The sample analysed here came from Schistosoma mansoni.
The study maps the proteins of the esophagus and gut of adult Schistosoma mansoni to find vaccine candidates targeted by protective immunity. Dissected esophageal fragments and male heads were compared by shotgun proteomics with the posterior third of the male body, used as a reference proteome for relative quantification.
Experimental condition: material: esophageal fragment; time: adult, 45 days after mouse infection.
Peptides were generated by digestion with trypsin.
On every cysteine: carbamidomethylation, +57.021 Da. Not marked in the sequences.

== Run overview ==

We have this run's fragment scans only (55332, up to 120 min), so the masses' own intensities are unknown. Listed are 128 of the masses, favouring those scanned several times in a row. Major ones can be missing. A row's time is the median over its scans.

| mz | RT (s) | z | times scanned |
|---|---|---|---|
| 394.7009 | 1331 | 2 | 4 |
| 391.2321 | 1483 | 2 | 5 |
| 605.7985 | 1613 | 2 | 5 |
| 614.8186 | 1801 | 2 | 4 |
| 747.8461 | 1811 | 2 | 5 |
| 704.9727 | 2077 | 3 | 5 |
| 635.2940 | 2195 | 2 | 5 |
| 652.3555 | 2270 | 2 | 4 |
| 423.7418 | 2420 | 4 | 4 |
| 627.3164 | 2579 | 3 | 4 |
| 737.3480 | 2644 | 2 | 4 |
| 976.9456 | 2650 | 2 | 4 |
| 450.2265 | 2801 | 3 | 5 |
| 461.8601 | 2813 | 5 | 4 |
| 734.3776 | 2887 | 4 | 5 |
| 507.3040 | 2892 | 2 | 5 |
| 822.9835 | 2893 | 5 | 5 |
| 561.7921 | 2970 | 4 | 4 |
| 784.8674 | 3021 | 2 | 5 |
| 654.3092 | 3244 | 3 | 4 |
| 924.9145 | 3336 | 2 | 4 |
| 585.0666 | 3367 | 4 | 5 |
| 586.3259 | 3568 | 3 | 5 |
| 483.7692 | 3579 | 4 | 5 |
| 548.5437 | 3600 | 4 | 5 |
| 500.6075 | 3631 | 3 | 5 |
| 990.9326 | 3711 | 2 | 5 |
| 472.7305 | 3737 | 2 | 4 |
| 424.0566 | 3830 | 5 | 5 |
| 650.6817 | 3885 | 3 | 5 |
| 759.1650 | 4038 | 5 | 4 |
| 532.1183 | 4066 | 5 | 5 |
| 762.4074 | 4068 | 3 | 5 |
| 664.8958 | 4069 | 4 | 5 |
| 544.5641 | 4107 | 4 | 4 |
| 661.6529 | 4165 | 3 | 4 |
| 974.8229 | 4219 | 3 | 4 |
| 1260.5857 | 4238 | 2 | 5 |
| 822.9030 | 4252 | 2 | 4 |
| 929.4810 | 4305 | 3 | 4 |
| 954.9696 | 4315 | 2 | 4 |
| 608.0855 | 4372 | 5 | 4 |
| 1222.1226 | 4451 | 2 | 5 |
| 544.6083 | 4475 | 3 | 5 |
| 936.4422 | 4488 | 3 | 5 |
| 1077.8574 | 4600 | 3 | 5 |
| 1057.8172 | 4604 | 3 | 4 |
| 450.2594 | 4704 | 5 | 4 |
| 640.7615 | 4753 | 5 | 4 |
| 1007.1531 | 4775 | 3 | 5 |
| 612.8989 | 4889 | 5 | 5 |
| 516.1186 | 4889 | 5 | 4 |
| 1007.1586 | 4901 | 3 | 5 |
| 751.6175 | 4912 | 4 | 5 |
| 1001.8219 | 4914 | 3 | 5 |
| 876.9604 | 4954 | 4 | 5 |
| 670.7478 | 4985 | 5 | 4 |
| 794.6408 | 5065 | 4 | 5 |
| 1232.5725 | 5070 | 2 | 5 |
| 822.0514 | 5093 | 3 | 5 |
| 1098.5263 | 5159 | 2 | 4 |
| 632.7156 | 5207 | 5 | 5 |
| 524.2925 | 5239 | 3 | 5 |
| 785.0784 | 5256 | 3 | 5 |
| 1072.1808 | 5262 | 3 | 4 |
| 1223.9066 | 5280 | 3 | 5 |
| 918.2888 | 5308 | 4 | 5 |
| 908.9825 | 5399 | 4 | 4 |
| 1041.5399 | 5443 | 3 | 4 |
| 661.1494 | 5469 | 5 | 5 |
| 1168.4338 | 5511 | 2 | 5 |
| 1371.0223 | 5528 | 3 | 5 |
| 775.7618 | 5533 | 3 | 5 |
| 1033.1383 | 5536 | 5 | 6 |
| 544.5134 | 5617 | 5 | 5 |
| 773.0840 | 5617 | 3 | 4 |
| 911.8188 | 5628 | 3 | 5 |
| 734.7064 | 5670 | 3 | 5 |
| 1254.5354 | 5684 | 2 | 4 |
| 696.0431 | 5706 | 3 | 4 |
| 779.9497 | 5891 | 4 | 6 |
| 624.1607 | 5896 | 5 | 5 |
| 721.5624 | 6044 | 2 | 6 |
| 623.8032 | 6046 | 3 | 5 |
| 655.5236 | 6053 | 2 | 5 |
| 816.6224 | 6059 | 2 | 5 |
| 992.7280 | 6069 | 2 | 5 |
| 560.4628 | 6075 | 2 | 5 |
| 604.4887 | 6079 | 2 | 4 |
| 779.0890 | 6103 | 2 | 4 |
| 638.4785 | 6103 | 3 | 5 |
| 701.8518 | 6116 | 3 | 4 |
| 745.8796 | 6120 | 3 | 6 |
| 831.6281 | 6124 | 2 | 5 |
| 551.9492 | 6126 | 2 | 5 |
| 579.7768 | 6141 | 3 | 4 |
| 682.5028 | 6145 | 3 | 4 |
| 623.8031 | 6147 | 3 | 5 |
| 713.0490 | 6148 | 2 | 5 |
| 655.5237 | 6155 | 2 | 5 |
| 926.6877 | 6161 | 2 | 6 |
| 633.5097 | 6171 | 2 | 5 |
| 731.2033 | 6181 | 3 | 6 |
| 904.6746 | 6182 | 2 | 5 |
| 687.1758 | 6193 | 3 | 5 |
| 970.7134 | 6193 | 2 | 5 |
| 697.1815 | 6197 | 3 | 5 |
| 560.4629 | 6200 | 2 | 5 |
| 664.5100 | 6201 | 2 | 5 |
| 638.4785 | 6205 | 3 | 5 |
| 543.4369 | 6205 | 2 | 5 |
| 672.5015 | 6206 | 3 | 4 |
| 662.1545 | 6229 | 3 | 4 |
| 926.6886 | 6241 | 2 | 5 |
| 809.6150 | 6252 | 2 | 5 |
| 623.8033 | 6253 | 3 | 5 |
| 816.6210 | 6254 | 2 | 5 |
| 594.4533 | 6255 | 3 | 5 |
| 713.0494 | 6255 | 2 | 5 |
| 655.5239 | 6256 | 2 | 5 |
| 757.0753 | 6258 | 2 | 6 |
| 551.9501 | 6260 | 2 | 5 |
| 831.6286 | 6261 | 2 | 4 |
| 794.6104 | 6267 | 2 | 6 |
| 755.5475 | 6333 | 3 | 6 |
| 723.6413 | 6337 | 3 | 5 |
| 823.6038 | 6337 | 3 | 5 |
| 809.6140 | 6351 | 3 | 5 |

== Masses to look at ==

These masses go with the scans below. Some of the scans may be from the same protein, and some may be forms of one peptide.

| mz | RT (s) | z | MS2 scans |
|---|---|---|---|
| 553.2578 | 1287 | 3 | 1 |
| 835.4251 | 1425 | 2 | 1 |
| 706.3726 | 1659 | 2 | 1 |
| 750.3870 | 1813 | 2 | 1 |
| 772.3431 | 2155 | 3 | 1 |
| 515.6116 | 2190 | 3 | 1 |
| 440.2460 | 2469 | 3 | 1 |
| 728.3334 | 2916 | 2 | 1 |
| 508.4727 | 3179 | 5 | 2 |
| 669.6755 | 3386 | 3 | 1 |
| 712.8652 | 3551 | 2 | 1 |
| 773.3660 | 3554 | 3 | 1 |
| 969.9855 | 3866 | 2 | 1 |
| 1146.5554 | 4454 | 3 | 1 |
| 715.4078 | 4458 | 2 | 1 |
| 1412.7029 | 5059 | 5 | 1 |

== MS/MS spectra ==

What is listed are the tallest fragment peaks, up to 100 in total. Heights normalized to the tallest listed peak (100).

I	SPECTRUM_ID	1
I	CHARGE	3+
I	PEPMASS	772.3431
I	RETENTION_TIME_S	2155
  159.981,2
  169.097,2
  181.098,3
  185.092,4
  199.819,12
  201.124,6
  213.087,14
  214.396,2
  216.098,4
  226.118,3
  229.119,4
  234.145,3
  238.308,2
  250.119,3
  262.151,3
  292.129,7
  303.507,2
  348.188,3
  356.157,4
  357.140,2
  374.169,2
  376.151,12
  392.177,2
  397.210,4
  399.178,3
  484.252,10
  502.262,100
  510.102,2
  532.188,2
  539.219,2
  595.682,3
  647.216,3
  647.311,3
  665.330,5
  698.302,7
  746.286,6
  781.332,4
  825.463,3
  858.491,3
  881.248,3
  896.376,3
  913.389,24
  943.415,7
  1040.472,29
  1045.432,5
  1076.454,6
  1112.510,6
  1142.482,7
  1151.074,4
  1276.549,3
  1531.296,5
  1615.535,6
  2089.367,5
Peak annotations: y5 (502.26), y9 (1040.47), b8 (913.39), PD internal (213.09), PDY internal (376.15), y5-H2O (484.25), y8 (943.42), b6 (698.30), YQ internal (292.13), b9 (1076.45), y6 (665.33), TN internal (216.10), b7-H2O (781.33), PD-CO internal (185.09), PGSN internal (356.16), y6-H2O (647.31), b3 (399.18), y3 (348.19), AP internal (169.10)
Best hit: NFHGNQTNYQAPDYYPGSNK 0.90
From: Putative arf gtpase-activating protein (A0A3Q0KQ26)

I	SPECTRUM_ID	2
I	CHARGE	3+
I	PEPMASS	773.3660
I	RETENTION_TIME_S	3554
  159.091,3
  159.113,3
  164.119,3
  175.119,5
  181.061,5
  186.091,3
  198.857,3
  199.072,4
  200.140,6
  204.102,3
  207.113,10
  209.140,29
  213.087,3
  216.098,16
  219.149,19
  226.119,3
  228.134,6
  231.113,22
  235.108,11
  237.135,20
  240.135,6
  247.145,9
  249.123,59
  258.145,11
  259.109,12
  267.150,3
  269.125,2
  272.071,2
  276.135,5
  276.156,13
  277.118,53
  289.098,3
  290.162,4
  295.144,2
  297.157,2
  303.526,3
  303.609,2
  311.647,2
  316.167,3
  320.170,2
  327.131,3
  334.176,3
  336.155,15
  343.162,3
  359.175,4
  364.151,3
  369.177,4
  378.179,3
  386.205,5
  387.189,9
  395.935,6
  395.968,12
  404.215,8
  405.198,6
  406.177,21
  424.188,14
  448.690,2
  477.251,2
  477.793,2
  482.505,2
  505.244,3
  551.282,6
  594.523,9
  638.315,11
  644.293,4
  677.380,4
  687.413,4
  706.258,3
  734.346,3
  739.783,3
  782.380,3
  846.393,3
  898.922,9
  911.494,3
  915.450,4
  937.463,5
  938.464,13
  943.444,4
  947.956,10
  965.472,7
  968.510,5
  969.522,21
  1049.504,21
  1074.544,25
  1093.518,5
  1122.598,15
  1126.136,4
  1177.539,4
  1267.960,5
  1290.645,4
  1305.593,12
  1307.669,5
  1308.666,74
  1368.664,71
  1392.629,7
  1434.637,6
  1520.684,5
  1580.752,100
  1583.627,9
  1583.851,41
Peak annotations: y12 (1580.75), y10 (1368.66), a2 (249.12), b2 (277.12), b3-H2O (406.18), y8 (1049.50), FV-CO internal (219.15), SQ internal (216.10), b3 (424.19), y2 (276.16), b2-H2O (259.11), y5 (638.32), y2-H2O (258.15), SF internal (235.11), y15 2+ (947.96), SF-CO internal (207.11), FV internal (247.15), y3-NH3 (387.19), y3 (404.22), y4 (551.28), FQ internal (276.14), y3-H2O (386.21), FVS internal (334.18), PD internal (213.09), FVS-H2O internal (316.17), y13-NH3 2+ (846.39), b4-H2O (505.24), FF-CO internal (267.15), immonium W (159.09), QP internal (226.12), FF internal (295.14), YR internal (320.17)
Best hit: EFFVSQPDYRPQWSFQEK 0.99
From: Putative arf gtpase-activating protein (A0A3Q0KQ26)

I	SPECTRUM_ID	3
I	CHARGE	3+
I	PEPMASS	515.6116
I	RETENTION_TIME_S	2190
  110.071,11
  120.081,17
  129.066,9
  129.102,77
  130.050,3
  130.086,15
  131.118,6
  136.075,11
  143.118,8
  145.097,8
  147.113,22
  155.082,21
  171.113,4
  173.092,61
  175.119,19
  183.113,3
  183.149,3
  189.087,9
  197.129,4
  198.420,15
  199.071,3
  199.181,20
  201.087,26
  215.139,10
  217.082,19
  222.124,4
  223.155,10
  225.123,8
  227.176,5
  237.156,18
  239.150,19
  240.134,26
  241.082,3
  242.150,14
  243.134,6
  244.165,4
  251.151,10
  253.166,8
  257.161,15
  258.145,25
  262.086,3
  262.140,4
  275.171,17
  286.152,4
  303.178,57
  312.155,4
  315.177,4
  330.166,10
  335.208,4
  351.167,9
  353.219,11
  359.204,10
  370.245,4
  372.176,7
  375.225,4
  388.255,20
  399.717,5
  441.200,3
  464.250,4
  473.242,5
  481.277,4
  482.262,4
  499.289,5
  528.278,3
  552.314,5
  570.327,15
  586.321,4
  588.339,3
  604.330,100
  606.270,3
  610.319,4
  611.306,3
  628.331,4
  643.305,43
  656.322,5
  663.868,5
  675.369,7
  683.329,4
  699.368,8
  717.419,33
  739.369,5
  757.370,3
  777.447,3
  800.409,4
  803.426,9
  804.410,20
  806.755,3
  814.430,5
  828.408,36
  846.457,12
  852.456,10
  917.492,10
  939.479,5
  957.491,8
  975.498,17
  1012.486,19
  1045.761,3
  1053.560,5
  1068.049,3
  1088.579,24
Peak annotations: y5 (604.33), y1-H2O (129.10), a2 (173.09), b7 (828.41), y6 (717.42), b2 (201.09), y2-NH3 (258.15), y9 (1088.58), y1 (147.11), y3 (388.26), y8 (975.50), y2 (275.17), y1-NH3 (130.09), y2-H2O (257.16), b5 (570.33), y7 (846.46), EIS internal (330.17), b6 (699.37), y8-H2O (957.49), LEE internal (372.18), y11-H2O 2+ (663.87), b5-H2O (552.31), y4-H2O (499.29), y3-H2O (370.25), y5-H2O (586.32), a7 (800.41), EIS-H2O internal (312.16)
Best hit: AEQKLEEISELQK 0.99
From: Synaptosomal associated protein, putative (A0A3Q0KF46)

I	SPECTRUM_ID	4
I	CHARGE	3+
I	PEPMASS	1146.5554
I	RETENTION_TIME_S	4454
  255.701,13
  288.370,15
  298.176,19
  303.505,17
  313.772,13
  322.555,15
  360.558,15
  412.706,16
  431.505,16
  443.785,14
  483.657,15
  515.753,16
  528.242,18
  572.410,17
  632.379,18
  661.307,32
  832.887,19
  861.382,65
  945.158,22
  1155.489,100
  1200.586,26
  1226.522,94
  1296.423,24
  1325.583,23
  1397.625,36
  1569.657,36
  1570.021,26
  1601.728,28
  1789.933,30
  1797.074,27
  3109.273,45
Peak annotations: y9 (1155.49), y10 (1226.52), y7 (861.38), y5 (661.31), y11 (1325.58), SPL internal (298.18), b6 (528.24)
Best hit: ANLGGDPHSGPPGAATSIGSPLSAVAYMAEGWQDR 0.60
From: Transmembrane gtpase mfn (Mitofusin 1) (Fzo homolog), putative (G4LUE8), if the peptide is right

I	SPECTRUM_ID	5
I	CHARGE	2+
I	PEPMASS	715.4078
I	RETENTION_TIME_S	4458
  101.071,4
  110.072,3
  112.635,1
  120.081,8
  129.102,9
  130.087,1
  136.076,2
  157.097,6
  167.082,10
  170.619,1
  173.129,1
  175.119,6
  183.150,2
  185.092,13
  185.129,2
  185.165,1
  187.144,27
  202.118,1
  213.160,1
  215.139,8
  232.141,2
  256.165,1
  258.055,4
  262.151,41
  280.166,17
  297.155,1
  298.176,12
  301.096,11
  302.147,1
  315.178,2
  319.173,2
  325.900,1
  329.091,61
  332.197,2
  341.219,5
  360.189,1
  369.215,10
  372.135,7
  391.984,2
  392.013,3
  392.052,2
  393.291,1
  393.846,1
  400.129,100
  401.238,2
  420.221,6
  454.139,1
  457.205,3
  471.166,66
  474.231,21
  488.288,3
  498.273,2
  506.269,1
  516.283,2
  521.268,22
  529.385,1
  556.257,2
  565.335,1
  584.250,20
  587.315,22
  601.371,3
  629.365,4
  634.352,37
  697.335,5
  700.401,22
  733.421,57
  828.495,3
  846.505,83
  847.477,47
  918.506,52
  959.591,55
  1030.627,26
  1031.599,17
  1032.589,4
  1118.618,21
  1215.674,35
Peak annotations: y8 (918.51), y2 (262.15), y11 (1215.67), a2 (187.14), y6 (700.40), y5 (587.32), y4 (474.23), y10 (1118.62), y9 (1031.60), LPS-H2O internal (280.17), LPS internal (298.18), PSLA internal (369.22), immonium F (120.08), b2 (215.14), y1 (175.12), PSLAFL internal (629.37), y4-NH3 (457.21), PSLAF internal (516.28), LAF internal (332.20), b6-H2O (565.34)
Best hit: TLPSLAFLLPDSR 0.99
From: Phosphatidylcholine-sterol acyltransferase (Lecithin-cholesterol acyltransferase)/ Phospholipase A (A0A3Q0KSH1)

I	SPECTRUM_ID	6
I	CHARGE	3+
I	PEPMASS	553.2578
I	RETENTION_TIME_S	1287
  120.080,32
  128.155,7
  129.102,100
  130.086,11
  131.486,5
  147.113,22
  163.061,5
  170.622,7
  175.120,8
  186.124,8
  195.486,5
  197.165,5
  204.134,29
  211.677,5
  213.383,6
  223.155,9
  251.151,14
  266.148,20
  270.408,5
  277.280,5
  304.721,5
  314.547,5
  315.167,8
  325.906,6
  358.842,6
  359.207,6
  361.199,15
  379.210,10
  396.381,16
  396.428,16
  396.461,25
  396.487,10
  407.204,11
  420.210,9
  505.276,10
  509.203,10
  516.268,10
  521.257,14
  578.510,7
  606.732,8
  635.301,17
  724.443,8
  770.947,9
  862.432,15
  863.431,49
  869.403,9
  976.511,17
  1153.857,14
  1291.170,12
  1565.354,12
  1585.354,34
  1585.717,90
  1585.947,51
Peak annotations: y1-H2O (129.10), immonium F (120.08), y2 (204.13), y1 (147.11), y6 (635.30), b3-H2O (361.20), b2 (251.15), y5 (521.26), y1-NH3 (130.09), b4 (516.27), b3 (379.21), y4 (420.21), a2 (223.16), y8 (869.40), y2-H2O (186.12), y3-H2O (315.17)
Best hit: HLQHGTDSFNTSEGK 0.99
From: Putative arf gtpase-activating protein (A0A3Q0KQ26)

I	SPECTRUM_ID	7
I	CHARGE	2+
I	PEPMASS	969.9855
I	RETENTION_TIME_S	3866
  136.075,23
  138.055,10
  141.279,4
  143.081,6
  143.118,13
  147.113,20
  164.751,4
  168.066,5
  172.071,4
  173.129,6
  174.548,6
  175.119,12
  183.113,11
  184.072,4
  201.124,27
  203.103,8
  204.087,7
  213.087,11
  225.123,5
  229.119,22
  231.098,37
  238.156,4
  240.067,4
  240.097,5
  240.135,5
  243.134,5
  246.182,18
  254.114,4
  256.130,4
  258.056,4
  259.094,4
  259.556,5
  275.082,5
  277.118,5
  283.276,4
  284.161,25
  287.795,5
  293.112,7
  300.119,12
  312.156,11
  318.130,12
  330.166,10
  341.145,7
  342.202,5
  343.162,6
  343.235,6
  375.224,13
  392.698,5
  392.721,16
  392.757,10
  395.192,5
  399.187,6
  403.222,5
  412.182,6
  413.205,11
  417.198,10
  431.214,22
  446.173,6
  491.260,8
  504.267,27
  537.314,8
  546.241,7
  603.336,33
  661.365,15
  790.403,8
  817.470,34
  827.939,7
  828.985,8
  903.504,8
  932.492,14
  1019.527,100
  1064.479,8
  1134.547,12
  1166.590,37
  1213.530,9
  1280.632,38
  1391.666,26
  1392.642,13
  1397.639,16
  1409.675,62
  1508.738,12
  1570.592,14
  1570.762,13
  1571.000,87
Peak annotations: y9 (1019.53), y12 (1409.68), y11 (1280.63), y10 (1166.59), TE internal (231.10), y7 (817.47), y5 (603.34), y4 (504.27), b2 (201.12), y12-H2O (1391.67), b3-H2O (284.16), EV internal (229.12), b4 (431.21), y1 (147.11), y2 (246.18), y8 (932.49), y12-NH3 (1392.64), y3 (375.22), STE-H2O internal (300.12), y13 (1508.74), STE internal (318.13), TE-H2O internal (213.09), b4-H2O (413.21), TEV-H2O internal (312.16), b2-H2O (183.11), STEV internal (417.20), TEV internal (330.17), TE-CO internal (203.10), VEN internal (343.16), a2 (173.13), a4 (403.22), LVE internal (342.20), EE internal (259.09)
Best hit: LSTEVENFSDTLVEEVK 0.99
From: Transmembrane gtpase mfn (Mitofusin 1) (Fzo homolog), putative (G4LUE8)

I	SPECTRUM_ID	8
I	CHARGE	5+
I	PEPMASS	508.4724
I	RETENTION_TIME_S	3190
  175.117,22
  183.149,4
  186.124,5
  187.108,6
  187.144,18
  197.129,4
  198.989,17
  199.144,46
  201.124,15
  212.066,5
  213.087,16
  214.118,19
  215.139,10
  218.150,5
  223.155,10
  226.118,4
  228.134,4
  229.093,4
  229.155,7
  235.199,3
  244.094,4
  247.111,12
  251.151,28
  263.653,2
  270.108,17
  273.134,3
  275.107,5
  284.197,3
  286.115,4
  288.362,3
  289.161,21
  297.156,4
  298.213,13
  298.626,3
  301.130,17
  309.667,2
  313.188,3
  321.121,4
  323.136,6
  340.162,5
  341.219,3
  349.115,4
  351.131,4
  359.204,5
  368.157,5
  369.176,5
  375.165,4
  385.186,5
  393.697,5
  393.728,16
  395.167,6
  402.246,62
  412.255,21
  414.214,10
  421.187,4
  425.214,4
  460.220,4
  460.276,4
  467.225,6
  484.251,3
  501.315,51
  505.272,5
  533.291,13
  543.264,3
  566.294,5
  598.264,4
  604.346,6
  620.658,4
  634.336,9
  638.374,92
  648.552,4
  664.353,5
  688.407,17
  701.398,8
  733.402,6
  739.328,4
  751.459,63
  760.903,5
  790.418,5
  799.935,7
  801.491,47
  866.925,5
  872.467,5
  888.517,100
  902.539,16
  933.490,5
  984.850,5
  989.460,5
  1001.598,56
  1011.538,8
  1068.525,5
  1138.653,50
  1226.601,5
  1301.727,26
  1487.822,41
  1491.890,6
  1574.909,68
Peak annotations: y8 (888.52), y6 (638.37), y7 (751.46), y4 (402.25), y9 (1001.60), y5 (501.32), y10 (1138.65), b2 (199.14), y13 (1487.82), HL internal (251.15), y11 (1301.73), y1 (175.12), b4 (412.26), y3 (289.16), VN internal (214.12), YH internal (301.13), GPD internal (270.11), PD internal (213.09), b3 (298.21), YHL internal (414.21), HL-CO internal (223.16), b18 3+ (634.34), y14-NH3 2+ (799.94), SV internal (187.11), y16 2+ (872.47), b6-NH3 (566.29), VN-CO internal (186.12), DGA internal (244.09), NN internal (229.09), NNG internal (286.12), LGG internal (228.13), VVN internal (313.19), YH-CO internal (273.13)
Best hit: VVVNNGPDGAQSVYHLHLHVLGGR 0.99
From: Putative histidine triad (Hit) protein (A0A3Q0KFK0)

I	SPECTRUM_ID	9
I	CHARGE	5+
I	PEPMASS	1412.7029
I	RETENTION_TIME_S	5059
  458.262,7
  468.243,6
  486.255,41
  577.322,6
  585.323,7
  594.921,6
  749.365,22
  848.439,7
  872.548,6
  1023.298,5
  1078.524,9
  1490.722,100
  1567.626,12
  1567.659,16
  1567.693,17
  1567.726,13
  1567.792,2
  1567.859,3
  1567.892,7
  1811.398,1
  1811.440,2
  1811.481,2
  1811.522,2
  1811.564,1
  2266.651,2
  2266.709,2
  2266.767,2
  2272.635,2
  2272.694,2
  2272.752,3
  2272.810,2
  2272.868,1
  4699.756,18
Peak annotations: no assignments
Best hit: unassigned

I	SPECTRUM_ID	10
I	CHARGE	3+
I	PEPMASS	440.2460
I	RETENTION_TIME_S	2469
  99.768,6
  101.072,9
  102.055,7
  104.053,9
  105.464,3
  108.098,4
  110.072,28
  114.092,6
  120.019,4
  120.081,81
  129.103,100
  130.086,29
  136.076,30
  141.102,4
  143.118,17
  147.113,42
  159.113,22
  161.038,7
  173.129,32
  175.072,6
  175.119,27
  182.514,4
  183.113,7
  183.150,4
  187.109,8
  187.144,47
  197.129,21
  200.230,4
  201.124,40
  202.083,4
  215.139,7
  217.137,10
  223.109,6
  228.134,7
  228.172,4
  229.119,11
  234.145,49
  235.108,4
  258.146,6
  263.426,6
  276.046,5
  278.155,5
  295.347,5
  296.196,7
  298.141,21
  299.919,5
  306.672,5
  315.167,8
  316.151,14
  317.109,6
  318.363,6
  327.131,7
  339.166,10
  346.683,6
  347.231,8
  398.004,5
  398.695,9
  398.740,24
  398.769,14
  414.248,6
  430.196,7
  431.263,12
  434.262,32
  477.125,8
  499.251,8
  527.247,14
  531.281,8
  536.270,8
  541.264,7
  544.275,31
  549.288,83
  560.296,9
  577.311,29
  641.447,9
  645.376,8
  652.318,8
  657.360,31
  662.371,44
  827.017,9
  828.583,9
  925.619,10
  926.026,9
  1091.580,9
Peak annotations: y1-H2O (129.10), y5 (549.29), y2 (234.15), y6 (662.37), y1 (147.11), y4 (434.26), b6 (657.36), b5 (544.28), y1-NH3 (130.09), LDS-H2O internal (298.14), LDS internal (316.15), b5-NH3 (527.25), SNI internal (315.17), y3 (347.23), y5-H2O (531.28), DSNI internal (430.20), DSN internal (317.11), b2 (228.17)
Best hit: VKDSNILDSLSK 0.99
From: Putative arf gtpase-activating protein (A0A3Q0KQ26)

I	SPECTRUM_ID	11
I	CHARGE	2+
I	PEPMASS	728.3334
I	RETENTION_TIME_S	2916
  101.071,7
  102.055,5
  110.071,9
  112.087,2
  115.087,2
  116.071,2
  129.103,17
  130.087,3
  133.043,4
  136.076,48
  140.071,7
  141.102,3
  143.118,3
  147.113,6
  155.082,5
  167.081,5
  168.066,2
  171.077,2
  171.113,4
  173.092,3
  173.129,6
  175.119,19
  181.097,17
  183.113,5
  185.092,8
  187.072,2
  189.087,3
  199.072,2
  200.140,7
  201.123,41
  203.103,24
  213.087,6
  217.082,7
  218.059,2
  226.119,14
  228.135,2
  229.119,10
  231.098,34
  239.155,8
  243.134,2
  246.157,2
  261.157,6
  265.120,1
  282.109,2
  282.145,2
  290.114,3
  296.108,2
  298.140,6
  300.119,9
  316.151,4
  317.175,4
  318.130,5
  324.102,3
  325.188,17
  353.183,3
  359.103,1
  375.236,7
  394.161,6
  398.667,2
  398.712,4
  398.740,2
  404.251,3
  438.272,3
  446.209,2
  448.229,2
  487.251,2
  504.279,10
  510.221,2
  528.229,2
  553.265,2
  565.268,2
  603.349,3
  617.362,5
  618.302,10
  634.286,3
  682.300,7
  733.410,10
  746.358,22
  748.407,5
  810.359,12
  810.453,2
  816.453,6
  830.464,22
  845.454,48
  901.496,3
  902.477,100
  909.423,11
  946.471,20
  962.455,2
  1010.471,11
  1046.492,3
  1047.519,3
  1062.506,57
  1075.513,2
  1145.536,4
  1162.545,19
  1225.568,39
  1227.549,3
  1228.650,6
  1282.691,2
Peak annotations: y8 (902.48), y9 (1062.51), immonium Y (136.08), y7 (845.45), SL internal (201.12), y10 (1225.57), b2 (231.10), a2 (203.10), y1 (175.12), y4 (504.28), y3 (375.24), ES internal (217.08), SL-CO internal (173.13), b3 (394.16), b2-H2O (213.09), y5 (617.36), SL-H2O internal (183.11), GP internal (155.08), y6 (748.41), immonium E (102.06), immonium C(cam) (133.04), YC internal (324.10), ES-CO internal (189.09), ES-H2O internal (199.07), y4-NH3 (487.25), YC-CO internal (296.11), immonium R-NH3 (112.09), CG internal (218.06), IE internal (243.13)
Best hit: TEYCGPMIESLR 0.99
From: Phosphatidylcholine-sterol acyltransferase (Lecithin-cholesterol acyltransferase)/ Phospholipase A (A0A3Q0KSH1)

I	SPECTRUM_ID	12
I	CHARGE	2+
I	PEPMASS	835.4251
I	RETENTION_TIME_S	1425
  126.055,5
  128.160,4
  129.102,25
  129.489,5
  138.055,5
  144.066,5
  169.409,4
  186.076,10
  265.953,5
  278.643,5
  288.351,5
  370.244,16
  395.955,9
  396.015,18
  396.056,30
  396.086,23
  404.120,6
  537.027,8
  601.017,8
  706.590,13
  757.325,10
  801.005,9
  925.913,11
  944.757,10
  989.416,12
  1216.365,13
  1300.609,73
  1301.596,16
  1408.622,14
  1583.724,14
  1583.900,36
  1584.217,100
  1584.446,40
Peak annotations: y12 (1300.61), y1-H2O (129.10), b3 (370.24), y9 (989.42)
Best hit: KQIPTLDSASSEHEK 0.60
From: Putative histidine triad (Hit) protein (A0A3Q0KFK0), if the peptide is right

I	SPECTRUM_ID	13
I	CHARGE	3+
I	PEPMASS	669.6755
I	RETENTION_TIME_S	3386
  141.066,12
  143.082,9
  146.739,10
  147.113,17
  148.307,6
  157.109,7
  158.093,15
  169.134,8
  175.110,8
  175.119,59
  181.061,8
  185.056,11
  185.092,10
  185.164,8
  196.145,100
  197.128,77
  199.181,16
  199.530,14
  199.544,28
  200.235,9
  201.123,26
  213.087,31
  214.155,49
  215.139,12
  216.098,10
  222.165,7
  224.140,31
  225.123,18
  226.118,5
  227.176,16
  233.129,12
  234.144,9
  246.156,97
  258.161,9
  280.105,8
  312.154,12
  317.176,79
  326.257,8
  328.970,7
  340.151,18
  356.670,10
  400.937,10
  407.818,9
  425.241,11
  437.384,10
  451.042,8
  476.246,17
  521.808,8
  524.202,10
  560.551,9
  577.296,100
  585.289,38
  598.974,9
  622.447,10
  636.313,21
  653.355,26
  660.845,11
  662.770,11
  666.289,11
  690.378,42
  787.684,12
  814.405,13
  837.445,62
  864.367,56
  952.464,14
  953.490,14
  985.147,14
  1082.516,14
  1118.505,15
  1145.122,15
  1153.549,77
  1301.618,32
Peak annotations: y5 (577.30), y2 (246.16), b10-NH3 (1153.55), y7 (837.45), y1 (175.12), a2 (214.16), y6 (690.38), b2-H2O (224.14), b2-NH3 (225.12), b3-NH3 (340.15), y4 (476.25), y1-NH3 (158.09), y8 (952.46), y1-H2O (157.11)
Best hit: QLDSDINRLDFITTEAR 0.90
From: Transmembrane gtpase mfn (Mitofusin 1) (Fzo homolog), putative (G4LUE8)

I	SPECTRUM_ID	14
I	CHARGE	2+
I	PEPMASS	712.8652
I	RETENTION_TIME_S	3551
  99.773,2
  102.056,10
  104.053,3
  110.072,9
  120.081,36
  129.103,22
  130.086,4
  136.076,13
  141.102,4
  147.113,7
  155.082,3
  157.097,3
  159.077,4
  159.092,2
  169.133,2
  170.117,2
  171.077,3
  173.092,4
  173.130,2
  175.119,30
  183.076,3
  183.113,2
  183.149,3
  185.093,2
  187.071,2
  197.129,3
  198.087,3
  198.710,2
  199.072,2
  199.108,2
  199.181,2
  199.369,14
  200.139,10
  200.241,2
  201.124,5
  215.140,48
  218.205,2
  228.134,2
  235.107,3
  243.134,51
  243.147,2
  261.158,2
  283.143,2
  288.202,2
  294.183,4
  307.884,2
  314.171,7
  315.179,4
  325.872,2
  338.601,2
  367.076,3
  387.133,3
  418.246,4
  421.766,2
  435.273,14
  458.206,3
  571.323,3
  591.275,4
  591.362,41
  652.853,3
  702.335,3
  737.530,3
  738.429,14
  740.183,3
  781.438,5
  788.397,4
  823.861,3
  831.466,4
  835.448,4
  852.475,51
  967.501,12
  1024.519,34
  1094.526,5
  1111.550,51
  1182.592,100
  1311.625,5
Peak annotations: y11 (1182.59), b2 (243.13), y7 (852.48), y10 (1111.55), a2 (215.14), y5 (591.36), immonium F (120.08), y9 (1024.52), y1 (175.12), GV-CO internal (129.10), y6 (738.43), y3 (435.27), y8 (967.50), immonium E (102.06), b3 (314.17), y10-NH3 (1094.53), y12 (1311.63), AS internal (159.08), y7-NH3 (835.45), y3-NH3 (418.25), GV internal (157.10), y2 (288.20), FL internal (261.16)
Best hit: IEASGDNFGVFLR 0.99
From: Phosphatidylcholine-sterol acyltransferase (Lecithin-cholesterol acyltransferase)/ Phospholipase A (A0A3Q0KSH1)

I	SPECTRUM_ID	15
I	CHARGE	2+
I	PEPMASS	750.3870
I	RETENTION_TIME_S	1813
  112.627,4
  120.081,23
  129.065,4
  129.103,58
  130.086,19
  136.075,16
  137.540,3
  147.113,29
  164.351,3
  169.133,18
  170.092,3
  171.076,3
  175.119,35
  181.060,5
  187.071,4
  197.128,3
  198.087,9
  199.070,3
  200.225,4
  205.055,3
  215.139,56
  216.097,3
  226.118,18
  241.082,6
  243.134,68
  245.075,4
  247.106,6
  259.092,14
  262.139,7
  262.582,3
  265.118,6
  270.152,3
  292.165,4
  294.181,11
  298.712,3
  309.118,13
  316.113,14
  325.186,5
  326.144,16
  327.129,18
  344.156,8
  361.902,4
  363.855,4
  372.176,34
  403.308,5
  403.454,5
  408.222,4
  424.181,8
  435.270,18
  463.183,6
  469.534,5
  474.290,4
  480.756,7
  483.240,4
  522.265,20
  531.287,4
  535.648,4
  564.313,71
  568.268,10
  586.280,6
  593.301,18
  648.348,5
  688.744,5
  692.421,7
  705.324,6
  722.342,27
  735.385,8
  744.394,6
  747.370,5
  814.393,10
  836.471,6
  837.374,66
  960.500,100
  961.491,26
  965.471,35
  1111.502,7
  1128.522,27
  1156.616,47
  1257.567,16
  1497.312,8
Peak annotations: y9 (960.50), y1-H2O (129.10), y11 (1156.62), y1 (147.11), b5-H2O (522.27), y1-NH3 (130.09), b3-NH3 (327.13), b3-H2O (326.14), PVP internal (294.18), b2-H2O (198.09), b3 (344.16), y7 (735.39), b4-NH3 (424.18), y9 2+ (480.76), y2 (262.14), PQSSSV internal (586.28), b7-H2O (747.37), QPV internal (325.19), y6 (648.35), y4 (474.29), b2 (216.10), b2-NH3 (199.07)
Best hit: QSQPVPQSSSVIDK 0.99
From: Synaptosomal associated protein, putative (A0A3Q0KF46)

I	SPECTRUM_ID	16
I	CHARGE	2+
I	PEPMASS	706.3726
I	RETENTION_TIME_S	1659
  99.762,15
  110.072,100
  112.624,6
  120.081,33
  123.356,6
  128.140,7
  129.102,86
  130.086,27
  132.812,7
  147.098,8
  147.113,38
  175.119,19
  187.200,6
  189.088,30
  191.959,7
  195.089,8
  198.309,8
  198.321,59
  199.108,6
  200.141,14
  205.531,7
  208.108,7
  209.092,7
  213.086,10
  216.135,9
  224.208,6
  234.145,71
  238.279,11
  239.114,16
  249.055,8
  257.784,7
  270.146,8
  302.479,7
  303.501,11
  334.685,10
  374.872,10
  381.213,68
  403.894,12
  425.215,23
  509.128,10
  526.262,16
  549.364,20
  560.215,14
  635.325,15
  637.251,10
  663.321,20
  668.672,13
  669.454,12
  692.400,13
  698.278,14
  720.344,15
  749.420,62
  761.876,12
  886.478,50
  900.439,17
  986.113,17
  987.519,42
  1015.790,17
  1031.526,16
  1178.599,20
Peak annotations: immonium H (110.07), y1-H2O (129.10), y2 (234.15), y3 (381.21), y7 (749.42), y8 (886.48), y9 (987.52), y1 (147.11), immonium F (120.08), b2 (189.09), y1-NH3 (130.09), b4 (425.22), b11 (1178.60), b6 (663.32), b9-H2O (900.44), b5 (526.26), b10 (1031.53), HT internal (239.11), b7 (720.34), a6 (635.33), y6 (692.40), y2-H2O (216.14), b3-H2O (270.15), HG internal (195.09), PT internal (199.11)
Best hit: TSVHTHGPTIFSK 0.99
From: Putative histidine triad (Hit) protein (A0A3Q0KFK0)

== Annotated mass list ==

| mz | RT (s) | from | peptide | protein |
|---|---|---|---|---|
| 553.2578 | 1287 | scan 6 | HLQHGTDSFNTSEGK | Putative arf gtpase-activating protein (A0A3Q0KQ26) |
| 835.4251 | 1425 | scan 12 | KQIPTLDSASSEHEK (uncertain) | Putative histidine triad (Hit) protein (A0A3Q0KFK0), if the peptide is right |
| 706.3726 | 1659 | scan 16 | TSVHTHGPTIFSK | Putative histidine triad (Hit) protein (A0A3Q0KFK0) |
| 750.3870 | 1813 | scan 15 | QSQPVPQSSSVIDK | Synaptosomal associated protein, putative (A0A3Q0KF46) |
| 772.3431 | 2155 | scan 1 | NFHGNQTNYQAPDYYPGSNK | Putative arf gtpase-activating protein (A0A3Q0KQ26) |
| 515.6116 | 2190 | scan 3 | AEQKLEEISELQK | Synaptosomal associated protein, putative (A0A3Q0KF46) |
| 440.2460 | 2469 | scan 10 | VKDSNILDSLSK | Putative arf gtpase-activating protein (A0A3Q0KQ26) |
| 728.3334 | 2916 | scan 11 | TEYCGPMIESLR | Phosphatidylcholine-sterol acyltransferase (Lecithin-cholesterol acyltransferase)/ Phospholipase A (A0A3Q0KSH1) |
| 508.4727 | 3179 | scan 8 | VVVNNGPDGAQSVYHLHLHVLGGR | Putative histidine triad (Hit) protein (A0A3Q0KFK0) |
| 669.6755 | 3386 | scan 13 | QLDSDINRLDFITTEAR | Transmembrane gtpase mfn (Mitofusin 1) (Fzo homolog), putative (G4LUE8) |
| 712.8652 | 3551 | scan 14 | IEASGDNFGVFLR | Phosphatidylcholine-sterol acyltransferase (Lecithin-cholesterol acyltransferase)/ Phospholipase A (A0A3Q0KSH1) |
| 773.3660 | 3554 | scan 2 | EFFVSQPDYRPQWSFQEK | Putative arf gtpase-activating protein (A0A3Q0KQ26) |
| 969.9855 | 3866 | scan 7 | LSTEVENFSDTLVEEVK | Transmembrane gtpase mfn (Mitofusin 1) (Fzo homolog), putative (G4LUE8) |
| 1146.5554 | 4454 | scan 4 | ANLGGDPHSGPPGAATSIGSPLSAVAYMAEGWQDR (uncertain) | Transmembrane gtpase mfn (Mitofusin 1) (Fzo homolog), putative (G4LUE8), if the peptide is right |
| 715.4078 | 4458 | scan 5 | TLPSLAFLLPDSR | Phosphatidylcholine-sterol acyltransferase (Lecithin-cholesterol acyltransferase)/ Phospholipase A (A0A3Q0KSH1) |
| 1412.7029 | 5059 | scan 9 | no label | - |

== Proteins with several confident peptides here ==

- Scans 1, 2, 6 and 10: 4 peptides of Putative arf gtpase-activating protein (A0A3Q0KQ26). These scans cover residues 85-102, 157-176, 294-305 and 367-381 of its 452 residues.
- Scans 3 and 15: 2 peptides of Synaptosomal associated protein, putative (A0A3Q0KF46). These scans cover residues 84-96 and 120-133 of its 241 residues.
- Scans 5, 11 and 14: 3 peptides of Phosphatidylcholine-sterol acyltransferase (Lecithin-cholesterol acyltransferase)/ Phospholipase A (A0A3Q0KSH1). These scans cover residues 111-122, 217-229 and 240-252 of its 413 residues.
- Scans 7 and 13: 2 peptides of Transmembrane gtpase mfn (Mitofusin 1) (Fzo homolog), putative (G4LUE8). These scans cover residues 712-745 of its 774 residues. Scan 4 may belong here too.
- Scans 8 and 16: 2 peptides of Putative histidine triad (Hit) protein (A0A3Q0KFK0). These scans cover residues 10-22 and 97-120 of its 127 residues. Scan 12 may belong here too.